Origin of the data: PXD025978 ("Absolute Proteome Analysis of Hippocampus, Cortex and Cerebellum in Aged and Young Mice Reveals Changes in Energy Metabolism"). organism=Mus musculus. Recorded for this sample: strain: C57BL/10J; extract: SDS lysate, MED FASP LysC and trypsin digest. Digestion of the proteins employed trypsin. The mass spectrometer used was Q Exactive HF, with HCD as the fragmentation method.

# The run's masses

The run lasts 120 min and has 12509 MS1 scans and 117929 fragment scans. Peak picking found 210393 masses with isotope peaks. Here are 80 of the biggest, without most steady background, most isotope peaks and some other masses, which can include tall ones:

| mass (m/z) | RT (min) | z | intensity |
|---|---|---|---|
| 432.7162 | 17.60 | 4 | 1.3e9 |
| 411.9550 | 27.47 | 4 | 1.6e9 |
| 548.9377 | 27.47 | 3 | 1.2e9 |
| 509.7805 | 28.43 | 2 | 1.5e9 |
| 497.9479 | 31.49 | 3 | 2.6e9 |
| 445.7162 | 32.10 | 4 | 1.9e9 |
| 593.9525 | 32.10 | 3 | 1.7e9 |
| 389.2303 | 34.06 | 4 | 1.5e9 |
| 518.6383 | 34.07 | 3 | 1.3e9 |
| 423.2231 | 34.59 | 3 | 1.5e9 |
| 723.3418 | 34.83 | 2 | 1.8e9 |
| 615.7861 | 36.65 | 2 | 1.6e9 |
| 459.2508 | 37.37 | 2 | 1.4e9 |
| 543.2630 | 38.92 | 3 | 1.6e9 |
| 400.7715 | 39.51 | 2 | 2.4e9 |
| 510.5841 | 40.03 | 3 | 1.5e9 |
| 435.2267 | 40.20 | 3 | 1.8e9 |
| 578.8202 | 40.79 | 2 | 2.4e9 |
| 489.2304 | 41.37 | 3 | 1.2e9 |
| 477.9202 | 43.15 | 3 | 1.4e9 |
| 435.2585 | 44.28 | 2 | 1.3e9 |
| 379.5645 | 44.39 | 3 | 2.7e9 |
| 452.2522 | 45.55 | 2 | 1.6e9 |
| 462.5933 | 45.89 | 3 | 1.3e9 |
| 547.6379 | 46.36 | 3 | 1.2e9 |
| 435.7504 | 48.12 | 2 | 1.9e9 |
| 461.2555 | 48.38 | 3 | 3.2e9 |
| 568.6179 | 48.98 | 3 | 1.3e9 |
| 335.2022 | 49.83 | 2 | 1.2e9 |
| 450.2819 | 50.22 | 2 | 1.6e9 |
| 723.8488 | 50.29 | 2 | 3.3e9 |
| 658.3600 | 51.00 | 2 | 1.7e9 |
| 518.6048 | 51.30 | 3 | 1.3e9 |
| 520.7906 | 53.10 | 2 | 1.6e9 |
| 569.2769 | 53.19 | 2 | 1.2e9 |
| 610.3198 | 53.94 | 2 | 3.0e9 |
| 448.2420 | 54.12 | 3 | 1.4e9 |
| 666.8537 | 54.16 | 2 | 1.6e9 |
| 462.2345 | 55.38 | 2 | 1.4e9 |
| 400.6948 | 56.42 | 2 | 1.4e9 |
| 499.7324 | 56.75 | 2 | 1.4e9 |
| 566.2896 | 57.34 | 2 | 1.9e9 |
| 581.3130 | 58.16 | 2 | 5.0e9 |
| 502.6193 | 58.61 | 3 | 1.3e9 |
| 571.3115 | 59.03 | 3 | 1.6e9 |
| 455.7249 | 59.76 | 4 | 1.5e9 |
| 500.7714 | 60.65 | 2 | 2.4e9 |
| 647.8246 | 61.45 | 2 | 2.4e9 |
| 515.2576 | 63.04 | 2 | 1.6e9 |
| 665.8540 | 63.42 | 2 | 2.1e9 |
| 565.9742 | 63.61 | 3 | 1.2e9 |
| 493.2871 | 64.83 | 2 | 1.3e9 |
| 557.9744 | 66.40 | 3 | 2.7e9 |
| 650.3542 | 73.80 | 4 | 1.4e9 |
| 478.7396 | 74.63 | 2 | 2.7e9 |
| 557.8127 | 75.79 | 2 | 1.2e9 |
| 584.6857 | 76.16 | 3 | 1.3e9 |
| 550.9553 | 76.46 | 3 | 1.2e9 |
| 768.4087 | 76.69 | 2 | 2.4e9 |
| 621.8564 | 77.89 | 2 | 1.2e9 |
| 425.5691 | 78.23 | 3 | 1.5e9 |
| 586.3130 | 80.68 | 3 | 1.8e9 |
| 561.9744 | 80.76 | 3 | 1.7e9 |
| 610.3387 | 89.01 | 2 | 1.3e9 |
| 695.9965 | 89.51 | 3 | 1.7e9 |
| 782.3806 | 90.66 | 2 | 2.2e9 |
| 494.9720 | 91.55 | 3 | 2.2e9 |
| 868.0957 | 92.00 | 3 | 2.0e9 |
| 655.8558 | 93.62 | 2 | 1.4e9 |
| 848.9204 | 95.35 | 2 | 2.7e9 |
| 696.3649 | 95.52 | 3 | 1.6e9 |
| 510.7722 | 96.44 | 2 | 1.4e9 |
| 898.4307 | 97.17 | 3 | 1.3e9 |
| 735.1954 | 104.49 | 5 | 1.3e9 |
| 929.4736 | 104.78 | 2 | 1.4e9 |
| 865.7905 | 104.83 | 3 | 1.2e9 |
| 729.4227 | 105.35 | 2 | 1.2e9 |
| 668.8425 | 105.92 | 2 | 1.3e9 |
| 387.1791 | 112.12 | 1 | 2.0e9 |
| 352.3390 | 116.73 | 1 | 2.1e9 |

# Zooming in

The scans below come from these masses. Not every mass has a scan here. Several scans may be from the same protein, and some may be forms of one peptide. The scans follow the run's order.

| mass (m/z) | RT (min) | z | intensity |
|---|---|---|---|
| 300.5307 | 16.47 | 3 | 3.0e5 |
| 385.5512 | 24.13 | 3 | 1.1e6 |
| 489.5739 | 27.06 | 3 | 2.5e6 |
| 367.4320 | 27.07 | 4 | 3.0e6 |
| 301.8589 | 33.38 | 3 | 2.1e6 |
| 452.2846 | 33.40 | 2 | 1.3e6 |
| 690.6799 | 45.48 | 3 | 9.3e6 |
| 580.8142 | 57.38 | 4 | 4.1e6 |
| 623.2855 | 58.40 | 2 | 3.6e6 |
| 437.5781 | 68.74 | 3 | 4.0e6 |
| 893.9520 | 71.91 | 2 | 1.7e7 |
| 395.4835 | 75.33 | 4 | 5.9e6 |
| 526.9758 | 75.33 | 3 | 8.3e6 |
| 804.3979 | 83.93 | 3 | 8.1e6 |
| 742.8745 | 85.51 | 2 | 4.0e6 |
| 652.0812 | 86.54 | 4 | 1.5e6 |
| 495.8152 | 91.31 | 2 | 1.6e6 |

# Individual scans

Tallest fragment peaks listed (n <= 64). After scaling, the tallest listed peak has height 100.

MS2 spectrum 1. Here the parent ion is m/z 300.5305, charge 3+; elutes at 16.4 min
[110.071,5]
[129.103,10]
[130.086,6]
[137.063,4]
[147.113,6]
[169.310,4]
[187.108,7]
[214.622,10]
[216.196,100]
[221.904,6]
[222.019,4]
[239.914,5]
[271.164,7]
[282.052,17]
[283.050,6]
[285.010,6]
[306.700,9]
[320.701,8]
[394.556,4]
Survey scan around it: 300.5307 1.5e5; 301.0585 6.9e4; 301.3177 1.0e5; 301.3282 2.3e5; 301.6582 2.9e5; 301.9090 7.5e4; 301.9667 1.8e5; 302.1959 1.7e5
Proposed peptide: RRDIVLK
Assignment confidence: fairly confident, 85%
Peaks accounted for:
y1 147.113
b3(2+) 214.622
b4(2+) 271.164
b5(2+) 320.701
y1-H2O 129.103
y1-NH3 130.086

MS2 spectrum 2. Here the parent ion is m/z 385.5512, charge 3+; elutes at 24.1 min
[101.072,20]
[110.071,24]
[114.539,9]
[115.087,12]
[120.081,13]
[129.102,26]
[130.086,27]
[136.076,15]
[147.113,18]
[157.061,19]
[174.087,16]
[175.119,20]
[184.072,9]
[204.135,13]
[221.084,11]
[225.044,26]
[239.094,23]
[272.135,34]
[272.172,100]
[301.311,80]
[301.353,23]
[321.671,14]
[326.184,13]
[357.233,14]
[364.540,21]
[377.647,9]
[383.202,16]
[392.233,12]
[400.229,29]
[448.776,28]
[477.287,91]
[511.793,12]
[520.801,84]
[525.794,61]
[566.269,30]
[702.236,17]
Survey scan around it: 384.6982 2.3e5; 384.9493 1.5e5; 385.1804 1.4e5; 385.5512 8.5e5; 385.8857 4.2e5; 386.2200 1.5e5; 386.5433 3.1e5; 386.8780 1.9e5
Proposed peptide: NSGLRNIQPR
Assignment confidence: confident, 99%
Peaks accounted for:
y1 175.119
y2 272.172
y3 400.229
y6(2+) 392.233
y7(2+) 448.776
y8(2+) 477.287
y9(2+) 520.801
b6(2+) 321.671
y3-NH3 383.202
y9-H2O(2+) 511.793
b2-H2O 184.072
a2 174.087
imm. Q 101.072

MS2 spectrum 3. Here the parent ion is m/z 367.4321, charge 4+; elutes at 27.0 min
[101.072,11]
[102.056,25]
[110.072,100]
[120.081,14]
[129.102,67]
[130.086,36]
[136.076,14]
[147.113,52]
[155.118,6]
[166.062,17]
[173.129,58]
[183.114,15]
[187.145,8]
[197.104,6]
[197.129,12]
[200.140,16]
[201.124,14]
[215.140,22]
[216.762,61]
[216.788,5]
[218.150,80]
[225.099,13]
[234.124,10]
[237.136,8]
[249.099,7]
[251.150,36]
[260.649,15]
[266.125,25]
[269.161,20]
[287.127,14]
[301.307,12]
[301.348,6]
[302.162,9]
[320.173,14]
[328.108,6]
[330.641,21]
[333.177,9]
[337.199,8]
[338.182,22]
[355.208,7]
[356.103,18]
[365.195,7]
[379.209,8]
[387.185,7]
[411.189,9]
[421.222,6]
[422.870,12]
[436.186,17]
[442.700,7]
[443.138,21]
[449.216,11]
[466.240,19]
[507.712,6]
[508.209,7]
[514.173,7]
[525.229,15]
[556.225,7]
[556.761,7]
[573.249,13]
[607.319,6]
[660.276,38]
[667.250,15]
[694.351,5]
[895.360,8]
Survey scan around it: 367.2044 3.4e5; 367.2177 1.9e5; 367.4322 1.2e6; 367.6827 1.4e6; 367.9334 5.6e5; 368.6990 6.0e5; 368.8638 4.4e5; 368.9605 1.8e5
Proposed peptide: SLHQVEISHCDAK
Assignment confidence: confident, 99%
Peaks accounted for:
y1 147.113
y2 218.150
y3 333.177
y4 436.186
y5 573.249
y5(2+) 287.127
y6 660.276
y6(2+) 330.641
y7(2+) 387.185
y11(3+) 422.870
b2 201.124
b3 338.182
b4 466.240
b6 694.351
y1-H2O 129.102
y1-NH3 130.086
y2-H2O 200.140
y5-NH3 556.225
y8-H2O(2+) 442.700
y10-NH3(2+) 556.761
b2-H2O 183.114
b3-H2O 320.173
b4-NH3 449.216
a2 173.129
int. SH-CO 197.104
int. SH 225.099
int. LH 251.150
int. HQ 266.125
int. SHC 328.108
int. HCD 356.103
int. HQV 365.195
int. LHQ 379.209
int. SHCD 443.138
imm. Q 101.072
imm. E 102.056
imm. H 110.072

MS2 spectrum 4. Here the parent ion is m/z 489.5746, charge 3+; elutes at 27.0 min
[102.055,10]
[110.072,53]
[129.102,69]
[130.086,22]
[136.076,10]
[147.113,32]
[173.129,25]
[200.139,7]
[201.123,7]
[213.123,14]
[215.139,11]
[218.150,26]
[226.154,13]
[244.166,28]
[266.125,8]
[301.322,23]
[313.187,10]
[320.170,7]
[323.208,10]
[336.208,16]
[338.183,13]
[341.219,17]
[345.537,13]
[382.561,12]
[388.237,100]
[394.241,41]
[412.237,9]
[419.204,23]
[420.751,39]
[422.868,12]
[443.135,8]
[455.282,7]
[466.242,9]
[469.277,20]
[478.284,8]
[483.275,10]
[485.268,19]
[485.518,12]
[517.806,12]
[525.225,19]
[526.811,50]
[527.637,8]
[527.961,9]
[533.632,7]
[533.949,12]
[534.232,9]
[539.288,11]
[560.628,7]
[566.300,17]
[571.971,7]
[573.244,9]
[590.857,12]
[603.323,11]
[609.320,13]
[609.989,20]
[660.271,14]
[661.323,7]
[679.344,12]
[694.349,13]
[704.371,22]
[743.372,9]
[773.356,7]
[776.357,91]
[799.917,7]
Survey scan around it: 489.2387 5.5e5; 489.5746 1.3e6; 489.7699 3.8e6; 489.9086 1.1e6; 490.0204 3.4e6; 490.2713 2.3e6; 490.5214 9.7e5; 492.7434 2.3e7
The same neutral mass as scan 3, in a different charge state and at about the same time. Recurring here: scan 3's b3, b4, b6, y1, y2, y5, y6 and y11(3+).
Proposed peptide: SLHQVEISHCDAK
Assignment confidence: confident, 99%
Peaks accounted for:
y1 147.113
y2 218.150
y5 573.244
y6 660.271
y7 773.356
y11(3+) 422.868
b2 201.123
b3 338.183
b4 466.242
b6 694.349
y1-H2O 129.102
y1-NH3 130.086
y2-H2O 200.139
b3-H2O 320.170
a2 173.129
imm. E 102.055
imm. H 110.072

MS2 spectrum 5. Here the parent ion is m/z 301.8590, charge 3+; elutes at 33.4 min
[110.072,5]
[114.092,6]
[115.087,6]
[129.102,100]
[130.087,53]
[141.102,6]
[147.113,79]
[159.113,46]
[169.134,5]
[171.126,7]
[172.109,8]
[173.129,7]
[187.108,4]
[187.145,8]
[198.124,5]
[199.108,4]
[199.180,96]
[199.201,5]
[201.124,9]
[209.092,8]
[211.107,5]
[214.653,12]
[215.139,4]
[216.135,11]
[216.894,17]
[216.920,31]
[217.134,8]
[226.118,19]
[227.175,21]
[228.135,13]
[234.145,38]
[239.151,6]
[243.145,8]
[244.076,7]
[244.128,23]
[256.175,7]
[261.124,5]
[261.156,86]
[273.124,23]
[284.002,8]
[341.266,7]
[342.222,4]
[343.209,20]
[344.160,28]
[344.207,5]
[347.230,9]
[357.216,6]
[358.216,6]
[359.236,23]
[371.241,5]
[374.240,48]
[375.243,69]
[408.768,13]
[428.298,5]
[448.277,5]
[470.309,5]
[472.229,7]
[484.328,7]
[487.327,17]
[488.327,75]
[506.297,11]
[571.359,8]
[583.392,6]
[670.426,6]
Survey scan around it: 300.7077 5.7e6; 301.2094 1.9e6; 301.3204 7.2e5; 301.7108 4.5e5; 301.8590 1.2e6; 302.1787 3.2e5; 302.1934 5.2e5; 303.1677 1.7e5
Proposed peptide: SVRITLSK
Assignment confidence: confident, 99%
Peaks accounted for:
y1 147.113
y2 234.145
y3 347.230
y4 448.277
y6(2+) 359.236
y7(2+) 408.768
b2 187.108
b3 343.209
b3(2+) 172.109
b6 670.426
y1-H2O 129.102
y1-NH3 130.087
y2-H2O 216.135
a2 159.113
int. RIT 371.241
int. VRIT 470.309
int. RITL 484.328

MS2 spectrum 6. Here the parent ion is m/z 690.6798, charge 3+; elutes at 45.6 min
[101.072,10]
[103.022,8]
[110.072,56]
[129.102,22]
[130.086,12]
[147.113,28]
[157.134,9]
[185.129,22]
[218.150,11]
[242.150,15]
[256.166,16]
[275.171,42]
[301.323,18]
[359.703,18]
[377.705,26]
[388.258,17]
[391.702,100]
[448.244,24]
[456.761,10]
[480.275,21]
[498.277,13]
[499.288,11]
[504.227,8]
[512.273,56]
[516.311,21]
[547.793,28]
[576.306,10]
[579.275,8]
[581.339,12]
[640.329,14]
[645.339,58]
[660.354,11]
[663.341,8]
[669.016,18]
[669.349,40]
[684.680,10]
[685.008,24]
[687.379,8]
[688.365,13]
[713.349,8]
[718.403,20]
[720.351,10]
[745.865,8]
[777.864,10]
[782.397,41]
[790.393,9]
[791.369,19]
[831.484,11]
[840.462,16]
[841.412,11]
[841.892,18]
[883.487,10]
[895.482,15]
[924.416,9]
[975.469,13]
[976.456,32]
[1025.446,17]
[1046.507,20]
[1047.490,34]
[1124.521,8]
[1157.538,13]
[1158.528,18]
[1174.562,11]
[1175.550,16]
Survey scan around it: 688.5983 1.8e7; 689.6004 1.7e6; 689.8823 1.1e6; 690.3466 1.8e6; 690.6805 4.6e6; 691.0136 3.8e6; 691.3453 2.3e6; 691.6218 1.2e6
Proposed peptide: none found

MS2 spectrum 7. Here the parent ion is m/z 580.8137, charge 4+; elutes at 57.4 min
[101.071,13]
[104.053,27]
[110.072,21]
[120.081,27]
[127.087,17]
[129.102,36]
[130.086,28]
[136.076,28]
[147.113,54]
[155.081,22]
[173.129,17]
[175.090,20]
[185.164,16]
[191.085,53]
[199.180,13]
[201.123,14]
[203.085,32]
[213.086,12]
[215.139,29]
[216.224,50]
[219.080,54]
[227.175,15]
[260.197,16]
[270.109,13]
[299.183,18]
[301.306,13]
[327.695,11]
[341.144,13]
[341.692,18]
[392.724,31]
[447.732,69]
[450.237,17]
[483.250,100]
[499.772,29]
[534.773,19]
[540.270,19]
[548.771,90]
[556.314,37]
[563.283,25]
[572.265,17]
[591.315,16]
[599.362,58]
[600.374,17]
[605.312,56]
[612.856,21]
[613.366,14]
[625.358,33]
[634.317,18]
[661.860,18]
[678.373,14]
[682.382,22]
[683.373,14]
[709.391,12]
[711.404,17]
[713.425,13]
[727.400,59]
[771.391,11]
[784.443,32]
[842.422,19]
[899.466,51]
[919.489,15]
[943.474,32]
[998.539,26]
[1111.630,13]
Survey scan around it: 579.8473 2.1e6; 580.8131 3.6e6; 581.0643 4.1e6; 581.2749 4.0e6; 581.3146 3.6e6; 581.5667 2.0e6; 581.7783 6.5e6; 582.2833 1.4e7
Proposed peptide: FLRAHGPDAMILVDGQPRQAK
Assignment confidence: confident, 99%
Peaks accounted for:
y1 147.113
y5 599.362
y7 784.443
y7(2+) 392.724
y8 899.466
y8(2+) 450.237
y9 998.539
y9(2+) 499.772
y10 1111.630
y10(2+) 556.314
y11(2+) 612.856
y12(2+) 678.373
b5 625.358
b6 682.382
b6(2+) 341.692
b8(2+) 447.732
b9(2+) 483.250
b10(2+) 548.771
b11(2+) 605.312
b12(2+) 661.860
y1-H2O 129.102
y1-NH3 130.086
y2-NH3 201.123
int. GP-CO 127.087
int. GP 155.081
int. AM-CO 175.090
int. IL-CO 199.180
int. AM 203.085
int. PD 213.086
int. IL 227.175
int. GPD 270.109
int. GPDA 341.144
imm. Q 101.071
imm. M 104.053
imm. H 110.072
imm. F 120.081

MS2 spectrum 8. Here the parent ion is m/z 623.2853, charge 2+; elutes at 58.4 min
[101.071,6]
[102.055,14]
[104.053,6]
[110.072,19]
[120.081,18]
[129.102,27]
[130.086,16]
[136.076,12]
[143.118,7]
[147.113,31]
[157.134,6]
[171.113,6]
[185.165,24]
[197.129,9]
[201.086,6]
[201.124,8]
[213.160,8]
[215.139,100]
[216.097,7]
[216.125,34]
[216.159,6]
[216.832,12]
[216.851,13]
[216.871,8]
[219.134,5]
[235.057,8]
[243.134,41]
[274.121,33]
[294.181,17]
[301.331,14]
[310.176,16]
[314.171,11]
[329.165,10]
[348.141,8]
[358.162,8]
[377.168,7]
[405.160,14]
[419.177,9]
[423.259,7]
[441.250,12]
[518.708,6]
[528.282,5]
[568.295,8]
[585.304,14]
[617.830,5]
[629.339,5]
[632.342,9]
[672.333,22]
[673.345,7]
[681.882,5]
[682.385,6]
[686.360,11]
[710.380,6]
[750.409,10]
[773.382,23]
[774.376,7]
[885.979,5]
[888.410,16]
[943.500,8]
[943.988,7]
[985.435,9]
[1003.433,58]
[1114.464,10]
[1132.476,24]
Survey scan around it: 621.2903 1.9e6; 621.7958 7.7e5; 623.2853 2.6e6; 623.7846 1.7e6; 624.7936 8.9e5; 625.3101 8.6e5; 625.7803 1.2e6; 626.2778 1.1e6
Proposed peptide: LEDDTSGSFFK
Assignment confidence: confident, 99%
Peaks accounted for:
y1 147.113
y2 294.181
y3 441.250
y4 528.282
y5 585.304
y6 672.333
y7 773.382
y8 888.410
y9 1003.433
y10 1132.476
b2 243.134
b3 358.162
y1-H2O 129.102
y1-NH3 130.086
y9-H2O 985.435
y10-H2O 1114.464
a2 215.139
imm. E 102.055
imm. F 120.081

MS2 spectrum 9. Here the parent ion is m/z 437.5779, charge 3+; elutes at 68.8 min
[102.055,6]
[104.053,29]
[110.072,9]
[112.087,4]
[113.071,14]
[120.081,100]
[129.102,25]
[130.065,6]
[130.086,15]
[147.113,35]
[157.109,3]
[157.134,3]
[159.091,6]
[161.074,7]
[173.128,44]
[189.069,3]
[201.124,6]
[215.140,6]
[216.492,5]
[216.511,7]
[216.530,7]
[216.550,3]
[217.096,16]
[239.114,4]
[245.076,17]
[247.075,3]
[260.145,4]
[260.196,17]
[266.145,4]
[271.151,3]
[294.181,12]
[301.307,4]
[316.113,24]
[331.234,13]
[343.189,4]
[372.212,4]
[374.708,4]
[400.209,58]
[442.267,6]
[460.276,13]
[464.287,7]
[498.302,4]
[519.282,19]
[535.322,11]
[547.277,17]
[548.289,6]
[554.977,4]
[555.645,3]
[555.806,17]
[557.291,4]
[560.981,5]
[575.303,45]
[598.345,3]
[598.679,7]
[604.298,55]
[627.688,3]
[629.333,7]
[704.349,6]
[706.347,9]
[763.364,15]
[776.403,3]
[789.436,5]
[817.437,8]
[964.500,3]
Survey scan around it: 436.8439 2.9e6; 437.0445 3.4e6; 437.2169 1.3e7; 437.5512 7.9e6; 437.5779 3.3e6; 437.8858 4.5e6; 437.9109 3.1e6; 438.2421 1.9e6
Proposed peptide: SLARNSFAGLFK
Assignment confidence: confident, 99%
Peaks accounted for:
y1 147.113
y2 294.181
y4 464.287
y5 535.322
y10(2+) 555.806
b2 201.124
b6 629.333
b7 776.403
y1-H2O 129.102
y1-NH3 130.086
a2 173.128
imm. R-NH3 112.087
imm. F 120.081
Probably mixed in: RWGFGMDEALK [z=3] - y2 260.196, y3 331.234, b2 343.189, b3 400.209, y4 460.276, b4 547.277, y5 575.303, b5 604.298, y6 706.347, y7 763.364

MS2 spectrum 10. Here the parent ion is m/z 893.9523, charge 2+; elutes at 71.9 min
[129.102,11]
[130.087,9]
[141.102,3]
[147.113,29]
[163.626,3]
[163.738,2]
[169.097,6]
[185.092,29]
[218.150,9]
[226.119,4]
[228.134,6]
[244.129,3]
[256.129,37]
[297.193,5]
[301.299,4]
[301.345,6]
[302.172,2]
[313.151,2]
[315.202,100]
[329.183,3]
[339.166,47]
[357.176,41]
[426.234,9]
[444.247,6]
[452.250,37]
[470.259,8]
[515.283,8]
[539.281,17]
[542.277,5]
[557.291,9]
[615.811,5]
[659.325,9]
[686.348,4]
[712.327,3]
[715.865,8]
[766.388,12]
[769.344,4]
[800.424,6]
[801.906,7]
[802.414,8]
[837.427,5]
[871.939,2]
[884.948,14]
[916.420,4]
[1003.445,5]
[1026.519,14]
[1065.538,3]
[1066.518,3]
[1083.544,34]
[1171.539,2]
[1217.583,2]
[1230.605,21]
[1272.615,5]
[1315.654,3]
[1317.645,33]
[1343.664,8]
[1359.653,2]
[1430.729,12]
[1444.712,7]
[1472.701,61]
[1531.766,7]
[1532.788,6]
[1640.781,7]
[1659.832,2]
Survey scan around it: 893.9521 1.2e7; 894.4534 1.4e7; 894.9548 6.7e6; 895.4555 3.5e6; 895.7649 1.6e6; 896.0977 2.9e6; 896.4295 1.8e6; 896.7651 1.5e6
Proposed peptide: [Acetyl]-AAATLSFGPEREAEPAK
Assignment confidence: confident, 99%
Peaks accounted for:
y1 147.113
y2 218.150
y3 315.202
y4 444.247
y5 515.283
y7 800.424
y9 1026.519
y10 1083.544
y10(2+) 542.277
y11 1230.605
y11(2+) 615.811
y12 1317.645
y12(2+) 659.325
y13 1430.729
y13(2+) 715.865
y14 1531.766
y14(2+) 766.388
y15(2+) 801.906
y16(2+) 837.427
b2 185.092
b3 256.129
b4 357.176
b5 470.259
b6 557.291
b12 1272.615
b13 1343.664
b14 1472.701
b16 1640.781
y1-H2O 129.102
y1-NH3 130.087
y3-H2O 297.193
y4-H2O 426.234
y10-H2O 1065.538
y10-NH3 1066.518
b4-H2O 339.166
b5-H2O 452.250
b6-H2O 539.281
b7-H2O 686.348
a3 228.134
a4 329.183
a13 1315.654
a14 1444.712
parent-H2O(2+) 884.948
int. PA-CO 141.102
int. PA 169.097
int. AAT-H2O 226.119
int. AAT 244.129
int. TLS 302.172
int. PEREAE 712.327
y15(2+) isotope 802.414

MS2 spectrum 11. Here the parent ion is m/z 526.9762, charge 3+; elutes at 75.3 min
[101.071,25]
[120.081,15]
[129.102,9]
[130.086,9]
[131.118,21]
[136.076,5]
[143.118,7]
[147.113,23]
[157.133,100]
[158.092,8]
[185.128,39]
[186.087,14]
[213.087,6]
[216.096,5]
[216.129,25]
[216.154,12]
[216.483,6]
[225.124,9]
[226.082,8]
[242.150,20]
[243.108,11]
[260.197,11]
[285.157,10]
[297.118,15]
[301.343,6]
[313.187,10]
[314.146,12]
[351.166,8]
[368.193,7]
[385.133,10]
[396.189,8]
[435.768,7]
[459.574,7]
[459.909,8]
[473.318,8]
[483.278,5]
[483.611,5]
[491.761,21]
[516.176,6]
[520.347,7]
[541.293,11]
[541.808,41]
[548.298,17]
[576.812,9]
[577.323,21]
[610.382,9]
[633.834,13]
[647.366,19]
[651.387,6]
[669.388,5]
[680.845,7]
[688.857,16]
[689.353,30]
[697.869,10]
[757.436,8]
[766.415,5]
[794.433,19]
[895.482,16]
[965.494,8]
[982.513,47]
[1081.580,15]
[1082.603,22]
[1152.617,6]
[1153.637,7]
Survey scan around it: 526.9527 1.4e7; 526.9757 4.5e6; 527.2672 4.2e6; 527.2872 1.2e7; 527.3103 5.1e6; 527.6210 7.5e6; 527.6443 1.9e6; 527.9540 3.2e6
Proposed peptide: LQALAPDLFHGLRK
Assignment confidence: confident, 99%
Peaks accounted for:
y1 147.113
y4 473.318
y5 610.382
y6 757.436
y7(2+) 435.768
y9 1082.603
y9(2+) 541.808
y10 1153.637
y10(2+) 577.323
y12(2+) 669.388
b2 242.150
b3 313.187
y1-H2O 129.102
y1-NH3 130.086
b2-NH3 225.124
imm. Q 101.071
imm. F 120.081
Probably mixed in: ALQNAVSTFVNRMK [z=3] - b2 185.128, y4 548.298, y5 647.366, y6 794.433, y7 895.482, y8 982.513, y9 1081.580, y10 1152.617

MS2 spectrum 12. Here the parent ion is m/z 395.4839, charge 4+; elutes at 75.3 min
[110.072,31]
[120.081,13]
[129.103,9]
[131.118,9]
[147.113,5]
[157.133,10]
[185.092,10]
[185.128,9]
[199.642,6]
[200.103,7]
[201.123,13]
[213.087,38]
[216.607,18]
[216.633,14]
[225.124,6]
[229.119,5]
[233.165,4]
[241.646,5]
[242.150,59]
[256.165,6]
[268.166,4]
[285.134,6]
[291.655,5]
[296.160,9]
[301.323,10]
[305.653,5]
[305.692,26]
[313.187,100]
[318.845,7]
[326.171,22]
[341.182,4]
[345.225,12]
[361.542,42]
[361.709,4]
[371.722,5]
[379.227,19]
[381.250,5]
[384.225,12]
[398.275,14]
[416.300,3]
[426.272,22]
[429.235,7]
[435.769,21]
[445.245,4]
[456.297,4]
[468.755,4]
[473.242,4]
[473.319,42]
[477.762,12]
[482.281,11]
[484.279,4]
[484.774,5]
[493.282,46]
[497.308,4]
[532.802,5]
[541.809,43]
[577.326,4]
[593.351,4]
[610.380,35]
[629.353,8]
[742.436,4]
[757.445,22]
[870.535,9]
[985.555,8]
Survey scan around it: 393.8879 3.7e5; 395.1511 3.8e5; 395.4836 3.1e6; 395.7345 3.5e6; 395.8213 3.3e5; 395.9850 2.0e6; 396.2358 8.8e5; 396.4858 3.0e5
Same neutral mass as scan 11, in a different charge state and at about the same time. The peaks in common include that scan's b3, y1, y4, y5, y6, y7(2+), y9(2+) and y10(2+).
Proposed peptide: LQALAPDLFHGLRK
Assignment confidence: confident, 99%
Peaks accounted for:
y1 147.113
y3 416.300
y4 473.319
y5 610.380
y5(2+) 305.692
y6 757.445
y6(2+) 379.227
y7 870.535
y7(2+) 435.769
y8 985.555
y8(2+) 493.282
y9(2+) 541.809
y9(3+) 361.542
y10(2+) 577.326
b2 242.150
b3 313.187
b4 426.272
b5 497.308
y1-H2O 129.103
y4-NH3 456.297
y5-NH3 593.351
y8-H2O(2+) 484.279
y8-NH3(2+) 484.774
y9-H2O(2+) 532.802
b2-NH3 225.124
b3-NH3 296.160
a4 398.275
int. AL-CO 157.133
int. PD-CO 185.092
int. AL 185.128
int. QA 200.103
int. DL-CO 201.123
int. PD 213.087
int. DL 229.119
int. ALA 256.165
int. FH 285.134
int. PDL 326.171
int. QALA 384.225
int. PDLF 473.242
imm. H 110.072
imm. F 120.081

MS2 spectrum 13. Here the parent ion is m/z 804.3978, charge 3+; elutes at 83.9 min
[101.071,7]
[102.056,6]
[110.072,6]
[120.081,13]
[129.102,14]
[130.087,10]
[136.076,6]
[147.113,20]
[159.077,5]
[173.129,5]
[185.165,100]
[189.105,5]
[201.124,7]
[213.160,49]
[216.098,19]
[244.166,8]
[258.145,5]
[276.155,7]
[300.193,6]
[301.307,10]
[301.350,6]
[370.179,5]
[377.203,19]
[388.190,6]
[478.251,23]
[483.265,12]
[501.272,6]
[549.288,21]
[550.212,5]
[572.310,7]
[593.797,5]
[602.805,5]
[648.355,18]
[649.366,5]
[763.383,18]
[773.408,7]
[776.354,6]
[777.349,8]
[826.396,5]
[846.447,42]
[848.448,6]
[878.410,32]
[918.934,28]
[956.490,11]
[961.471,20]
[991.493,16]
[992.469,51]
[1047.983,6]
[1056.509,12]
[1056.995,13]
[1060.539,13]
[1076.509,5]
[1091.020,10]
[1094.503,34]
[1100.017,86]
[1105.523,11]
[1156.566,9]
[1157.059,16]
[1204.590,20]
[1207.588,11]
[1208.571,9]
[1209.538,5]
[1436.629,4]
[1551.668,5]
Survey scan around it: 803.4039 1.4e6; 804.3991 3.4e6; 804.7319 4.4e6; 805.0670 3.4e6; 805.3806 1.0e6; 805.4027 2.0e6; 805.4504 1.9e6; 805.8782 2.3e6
Proposed peptide: VLSQFGERASEICLDDVATTEK
Assignment confidence: confident, 99%
Peaks accounted for:
y1 147.113
y2 276.155
y3 377.203
y3(2+) 189.105
y4 478.251
y5 549.288
y6 648.355
y7 763.383
y8 878.410
y9 991.493
y10 1094.503
y11 1207.588
y17(2+) 918.934
y18(2+) 992.469
y19(2+) 1056.509
y20(2+) 1100.017
y21(2+) 1156.566
b2 213.160
b3 300.193
b11 1204.590
b11(2+) 602.805
y1-H2O 129.102
y1-NH3 130.087
y2-H2O 258.145
y19-NH3(2+) 1047.983
b11-H2O(2+) 593.797
a2 185.165
int. AS 159.077
int. LS-CO 173.129
int. LS 201.124
int. SQ 216.098
imm. Q 101.071
imm. E 102.056
imm. F 120.081
y21(2+) isotope 1157.059

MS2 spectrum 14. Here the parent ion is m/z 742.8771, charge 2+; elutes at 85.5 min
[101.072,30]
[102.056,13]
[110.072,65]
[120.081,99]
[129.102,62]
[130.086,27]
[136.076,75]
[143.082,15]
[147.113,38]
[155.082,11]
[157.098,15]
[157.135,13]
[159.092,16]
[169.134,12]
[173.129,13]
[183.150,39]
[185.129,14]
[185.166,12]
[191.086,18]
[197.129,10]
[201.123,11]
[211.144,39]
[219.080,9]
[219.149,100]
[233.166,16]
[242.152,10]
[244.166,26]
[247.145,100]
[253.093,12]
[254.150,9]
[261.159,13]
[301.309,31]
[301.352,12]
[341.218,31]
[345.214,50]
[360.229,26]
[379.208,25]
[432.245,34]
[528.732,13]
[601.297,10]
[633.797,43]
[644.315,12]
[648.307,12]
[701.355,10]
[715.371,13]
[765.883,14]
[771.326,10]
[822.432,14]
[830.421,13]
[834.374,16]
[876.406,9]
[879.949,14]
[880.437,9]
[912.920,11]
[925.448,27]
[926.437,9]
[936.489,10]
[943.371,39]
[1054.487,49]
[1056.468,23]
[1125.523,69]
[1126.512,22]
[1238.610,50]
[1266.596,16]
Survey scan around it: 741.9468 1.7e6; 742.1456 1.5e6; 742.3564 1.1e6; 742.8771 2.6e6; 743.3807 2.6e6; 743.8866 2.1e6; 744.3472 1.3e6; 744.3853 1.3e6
Proposed peptide: VFLAECYNLSPTK
Assignment confidence: confident, 99%
Peaks accounted for:
y1 147.113
y3 345.214
y4 432.245
y7 822.432
y8 925.448
y9 1054.487
y10 1125.523
y11 1238.610
b2 247.145
b3 360.229
y1-H2O 129.102
y1-NH3 130.086
a2 219.149
int. LA-CO 157.135
int. LS-CO 173.129
int. LA 185.129
int. LS 201.123
int. FL-CO 233.166
int. FL 261.159
imm. E 102.056
imm. F 120.081
imm. Y 136.076

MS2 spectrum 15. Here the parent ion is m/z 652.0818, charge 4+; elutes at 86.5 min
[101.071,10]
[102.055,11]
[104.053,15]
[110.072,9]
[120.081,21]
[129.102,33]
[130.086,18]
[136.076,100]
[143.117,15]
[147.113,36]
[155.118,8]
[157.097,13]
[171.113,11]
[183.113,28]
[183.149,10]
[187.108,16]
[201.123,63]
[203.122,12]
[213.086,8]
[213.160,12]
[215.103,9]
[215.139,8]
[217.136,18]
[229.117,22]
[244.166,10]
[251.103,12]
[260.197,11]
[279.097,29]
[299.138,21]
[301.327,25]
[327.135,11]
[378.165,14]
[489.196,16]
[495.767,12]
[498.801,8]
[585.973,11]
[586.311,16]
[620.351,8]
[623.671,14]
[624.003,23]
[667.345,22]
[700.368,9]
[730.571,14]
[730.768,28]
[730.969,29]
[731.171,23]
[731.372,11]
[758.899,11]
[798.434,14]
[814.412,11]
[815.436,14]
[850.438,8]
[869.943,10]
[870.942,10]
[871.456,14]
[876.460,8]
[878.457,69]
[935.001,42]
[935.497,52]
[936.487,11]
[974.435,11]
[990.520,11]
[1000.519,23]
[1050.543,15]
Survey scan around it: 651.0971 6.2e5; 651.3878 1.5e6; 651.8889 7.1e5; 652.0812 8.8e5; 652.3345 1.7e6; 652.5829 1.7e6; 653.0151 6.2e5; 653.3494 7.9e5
Proposed peptide: EVYDVMLGCWQREPQQRLNIK
Assignment confidence: confident, 99%
Peaks accounted for:
y1 147.113
y2 260.197
y4(2+) 244.166
y8(2+) 498.801
y12(2+) 798.434
y14(2+) 878.457
y14(3+) 585.973
y15(2+) 935.001
y15(3+) 623.671
y16(2+) 1000.519
y16(3+) 667.345
y17(3+) 700.368
b2 229.117
y1-H2O 129.102
y1-NH3 130.086
y14-NH3(2+) 869.943
b4-H2O 489.196
a1 102.055
a2 201.123
int. LG-CO 143.117
int. LG 171.113
int. DV-CO 187.108
int. DV 215.103
int. YD-CO 251.103
int. YD 279.097
int. VYD 378.165
imm. Q 101.071
imm. M 104.053
imm. Y 136.076
y14(3+) isotope 586.311
y15(3+) isotope 624.003
y15(2+) isotope 935.497

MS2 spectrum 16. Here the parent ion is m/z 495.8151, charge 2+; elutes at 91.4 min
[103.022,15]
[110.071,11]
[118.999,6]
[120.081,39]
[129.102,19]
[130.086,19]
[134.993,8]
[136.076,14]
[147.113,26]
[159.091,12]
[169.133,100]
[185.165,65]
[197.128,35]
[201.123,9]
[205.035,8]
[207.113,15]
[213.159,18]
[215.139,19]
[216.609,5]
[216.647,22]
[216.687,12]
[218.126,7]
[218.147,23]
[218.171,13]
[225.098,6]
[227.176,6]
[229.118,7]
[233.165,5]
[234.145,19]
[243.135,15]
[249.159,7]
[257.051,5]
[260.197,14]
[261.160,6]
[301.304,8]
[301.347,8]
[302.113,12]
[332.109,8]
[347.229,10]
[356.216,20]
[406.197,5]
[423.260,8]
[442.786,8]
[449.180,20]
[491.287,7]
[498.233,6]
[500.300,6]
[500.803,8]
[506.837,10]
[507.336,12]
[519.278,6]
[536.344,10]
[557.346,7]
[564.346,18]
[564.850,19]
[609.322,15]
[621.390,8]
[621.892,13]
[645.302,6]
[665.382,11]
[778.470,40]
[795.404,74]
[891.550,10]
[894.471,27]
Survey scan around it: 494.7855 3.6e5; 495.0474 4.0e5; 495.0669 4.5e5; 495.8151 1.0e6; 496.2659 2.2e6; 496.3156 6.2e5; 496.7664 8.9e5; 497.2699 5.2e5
Proposed peptide: VLLELYIK
Assignment confidence: confident, 99%
Peaks accounted for:
y1 147.113
y2 260.197
y3 423.260
y4 536.344
y5 665.382
y6 778.470
y7 891.550
b2 213.159
y1-H2O 129.102
y1-NH3 130.086
a2 185.165
int. LLE 356.216
int. ELY 406.197
int. LELY 519.278
imm. Y 136.076

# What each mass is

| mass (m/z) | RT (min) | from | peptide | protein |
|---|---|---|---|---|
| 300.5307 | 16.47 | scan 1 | RRDIVLK | Ntrk3 (or a close relative) |
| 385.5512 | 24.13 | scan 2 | NSGLRNIQPR | Ntrk3 |
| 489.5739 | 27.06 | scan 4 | SLHQVEISHCDAK | Nisch |
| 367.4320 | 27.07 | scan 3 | SLHQVEISHCDAK | Nisch |
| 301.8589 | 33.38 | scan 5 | SVRITLSK | Ptbp1 |
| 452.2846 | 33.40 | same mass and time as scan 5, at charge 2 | SVRITLSK | Ptbp1 |
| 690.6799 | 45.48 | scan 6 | unassigned | - |
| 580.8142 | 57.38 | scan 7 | FLRAHGPDAMILVDGQPRQAK | Ntrk3 |
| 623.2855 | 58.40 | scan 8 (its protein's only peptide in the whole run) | LEDDTSGSFFK | Sec16a (rests on one peptide) |
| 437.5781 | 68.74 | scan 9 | SLARNSFAGLFK | Lrrtm1 |
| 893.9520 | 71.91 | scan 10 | [Acetyl]-AAATLSFGPEREAEPAK | Nisch |
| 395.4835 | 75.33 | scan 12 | LQALAPDLFHGLRK | Lrrtm1 |
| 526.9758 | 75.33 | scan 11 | LQALAPDLFHGLRK | Lrrtm1 |
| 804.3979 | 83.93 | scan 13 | VLSQFGERASEICLDDVATTEK | Nisch |
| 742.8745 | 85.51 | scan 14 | VFLAECYNLSPTK | Ntrk3 |
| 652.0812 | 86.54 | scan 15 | EVYDVMLGCWQREPQQRLNIK | Ntrk3 |
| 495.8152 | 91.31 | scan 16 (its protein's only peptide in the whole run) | VLLELYIK | RIKEN cDNA 2410002F23 gene (Q3TE80) (rests on one peptide) |

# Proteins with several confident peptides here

- Scans 1, 2, 7, 14 and 15: 5 peptides of NT-3 growth factor receptor (Ntrk3, Q6VNS1). These scans cover residues 112-121, 535-541, 552-564, 628-648 and 784-804 of its 825 residues. 1 of the peptides could also come from a close relative.
- Scans 3, 4, 10 and 13: 3 peptides of Nischarin (Nisch, Q80TM9). These scans cover residues 2-18, 219-231 and 426-447 of its 1593 residues.
- Scans 9, 11 and 12: 2 peptides of Leucine-rich repeat transmembrane neuronal protein 1 (Lrrtm1, Q8K377). These scans cover residues 149-162 and 199-210 of its 522 residues.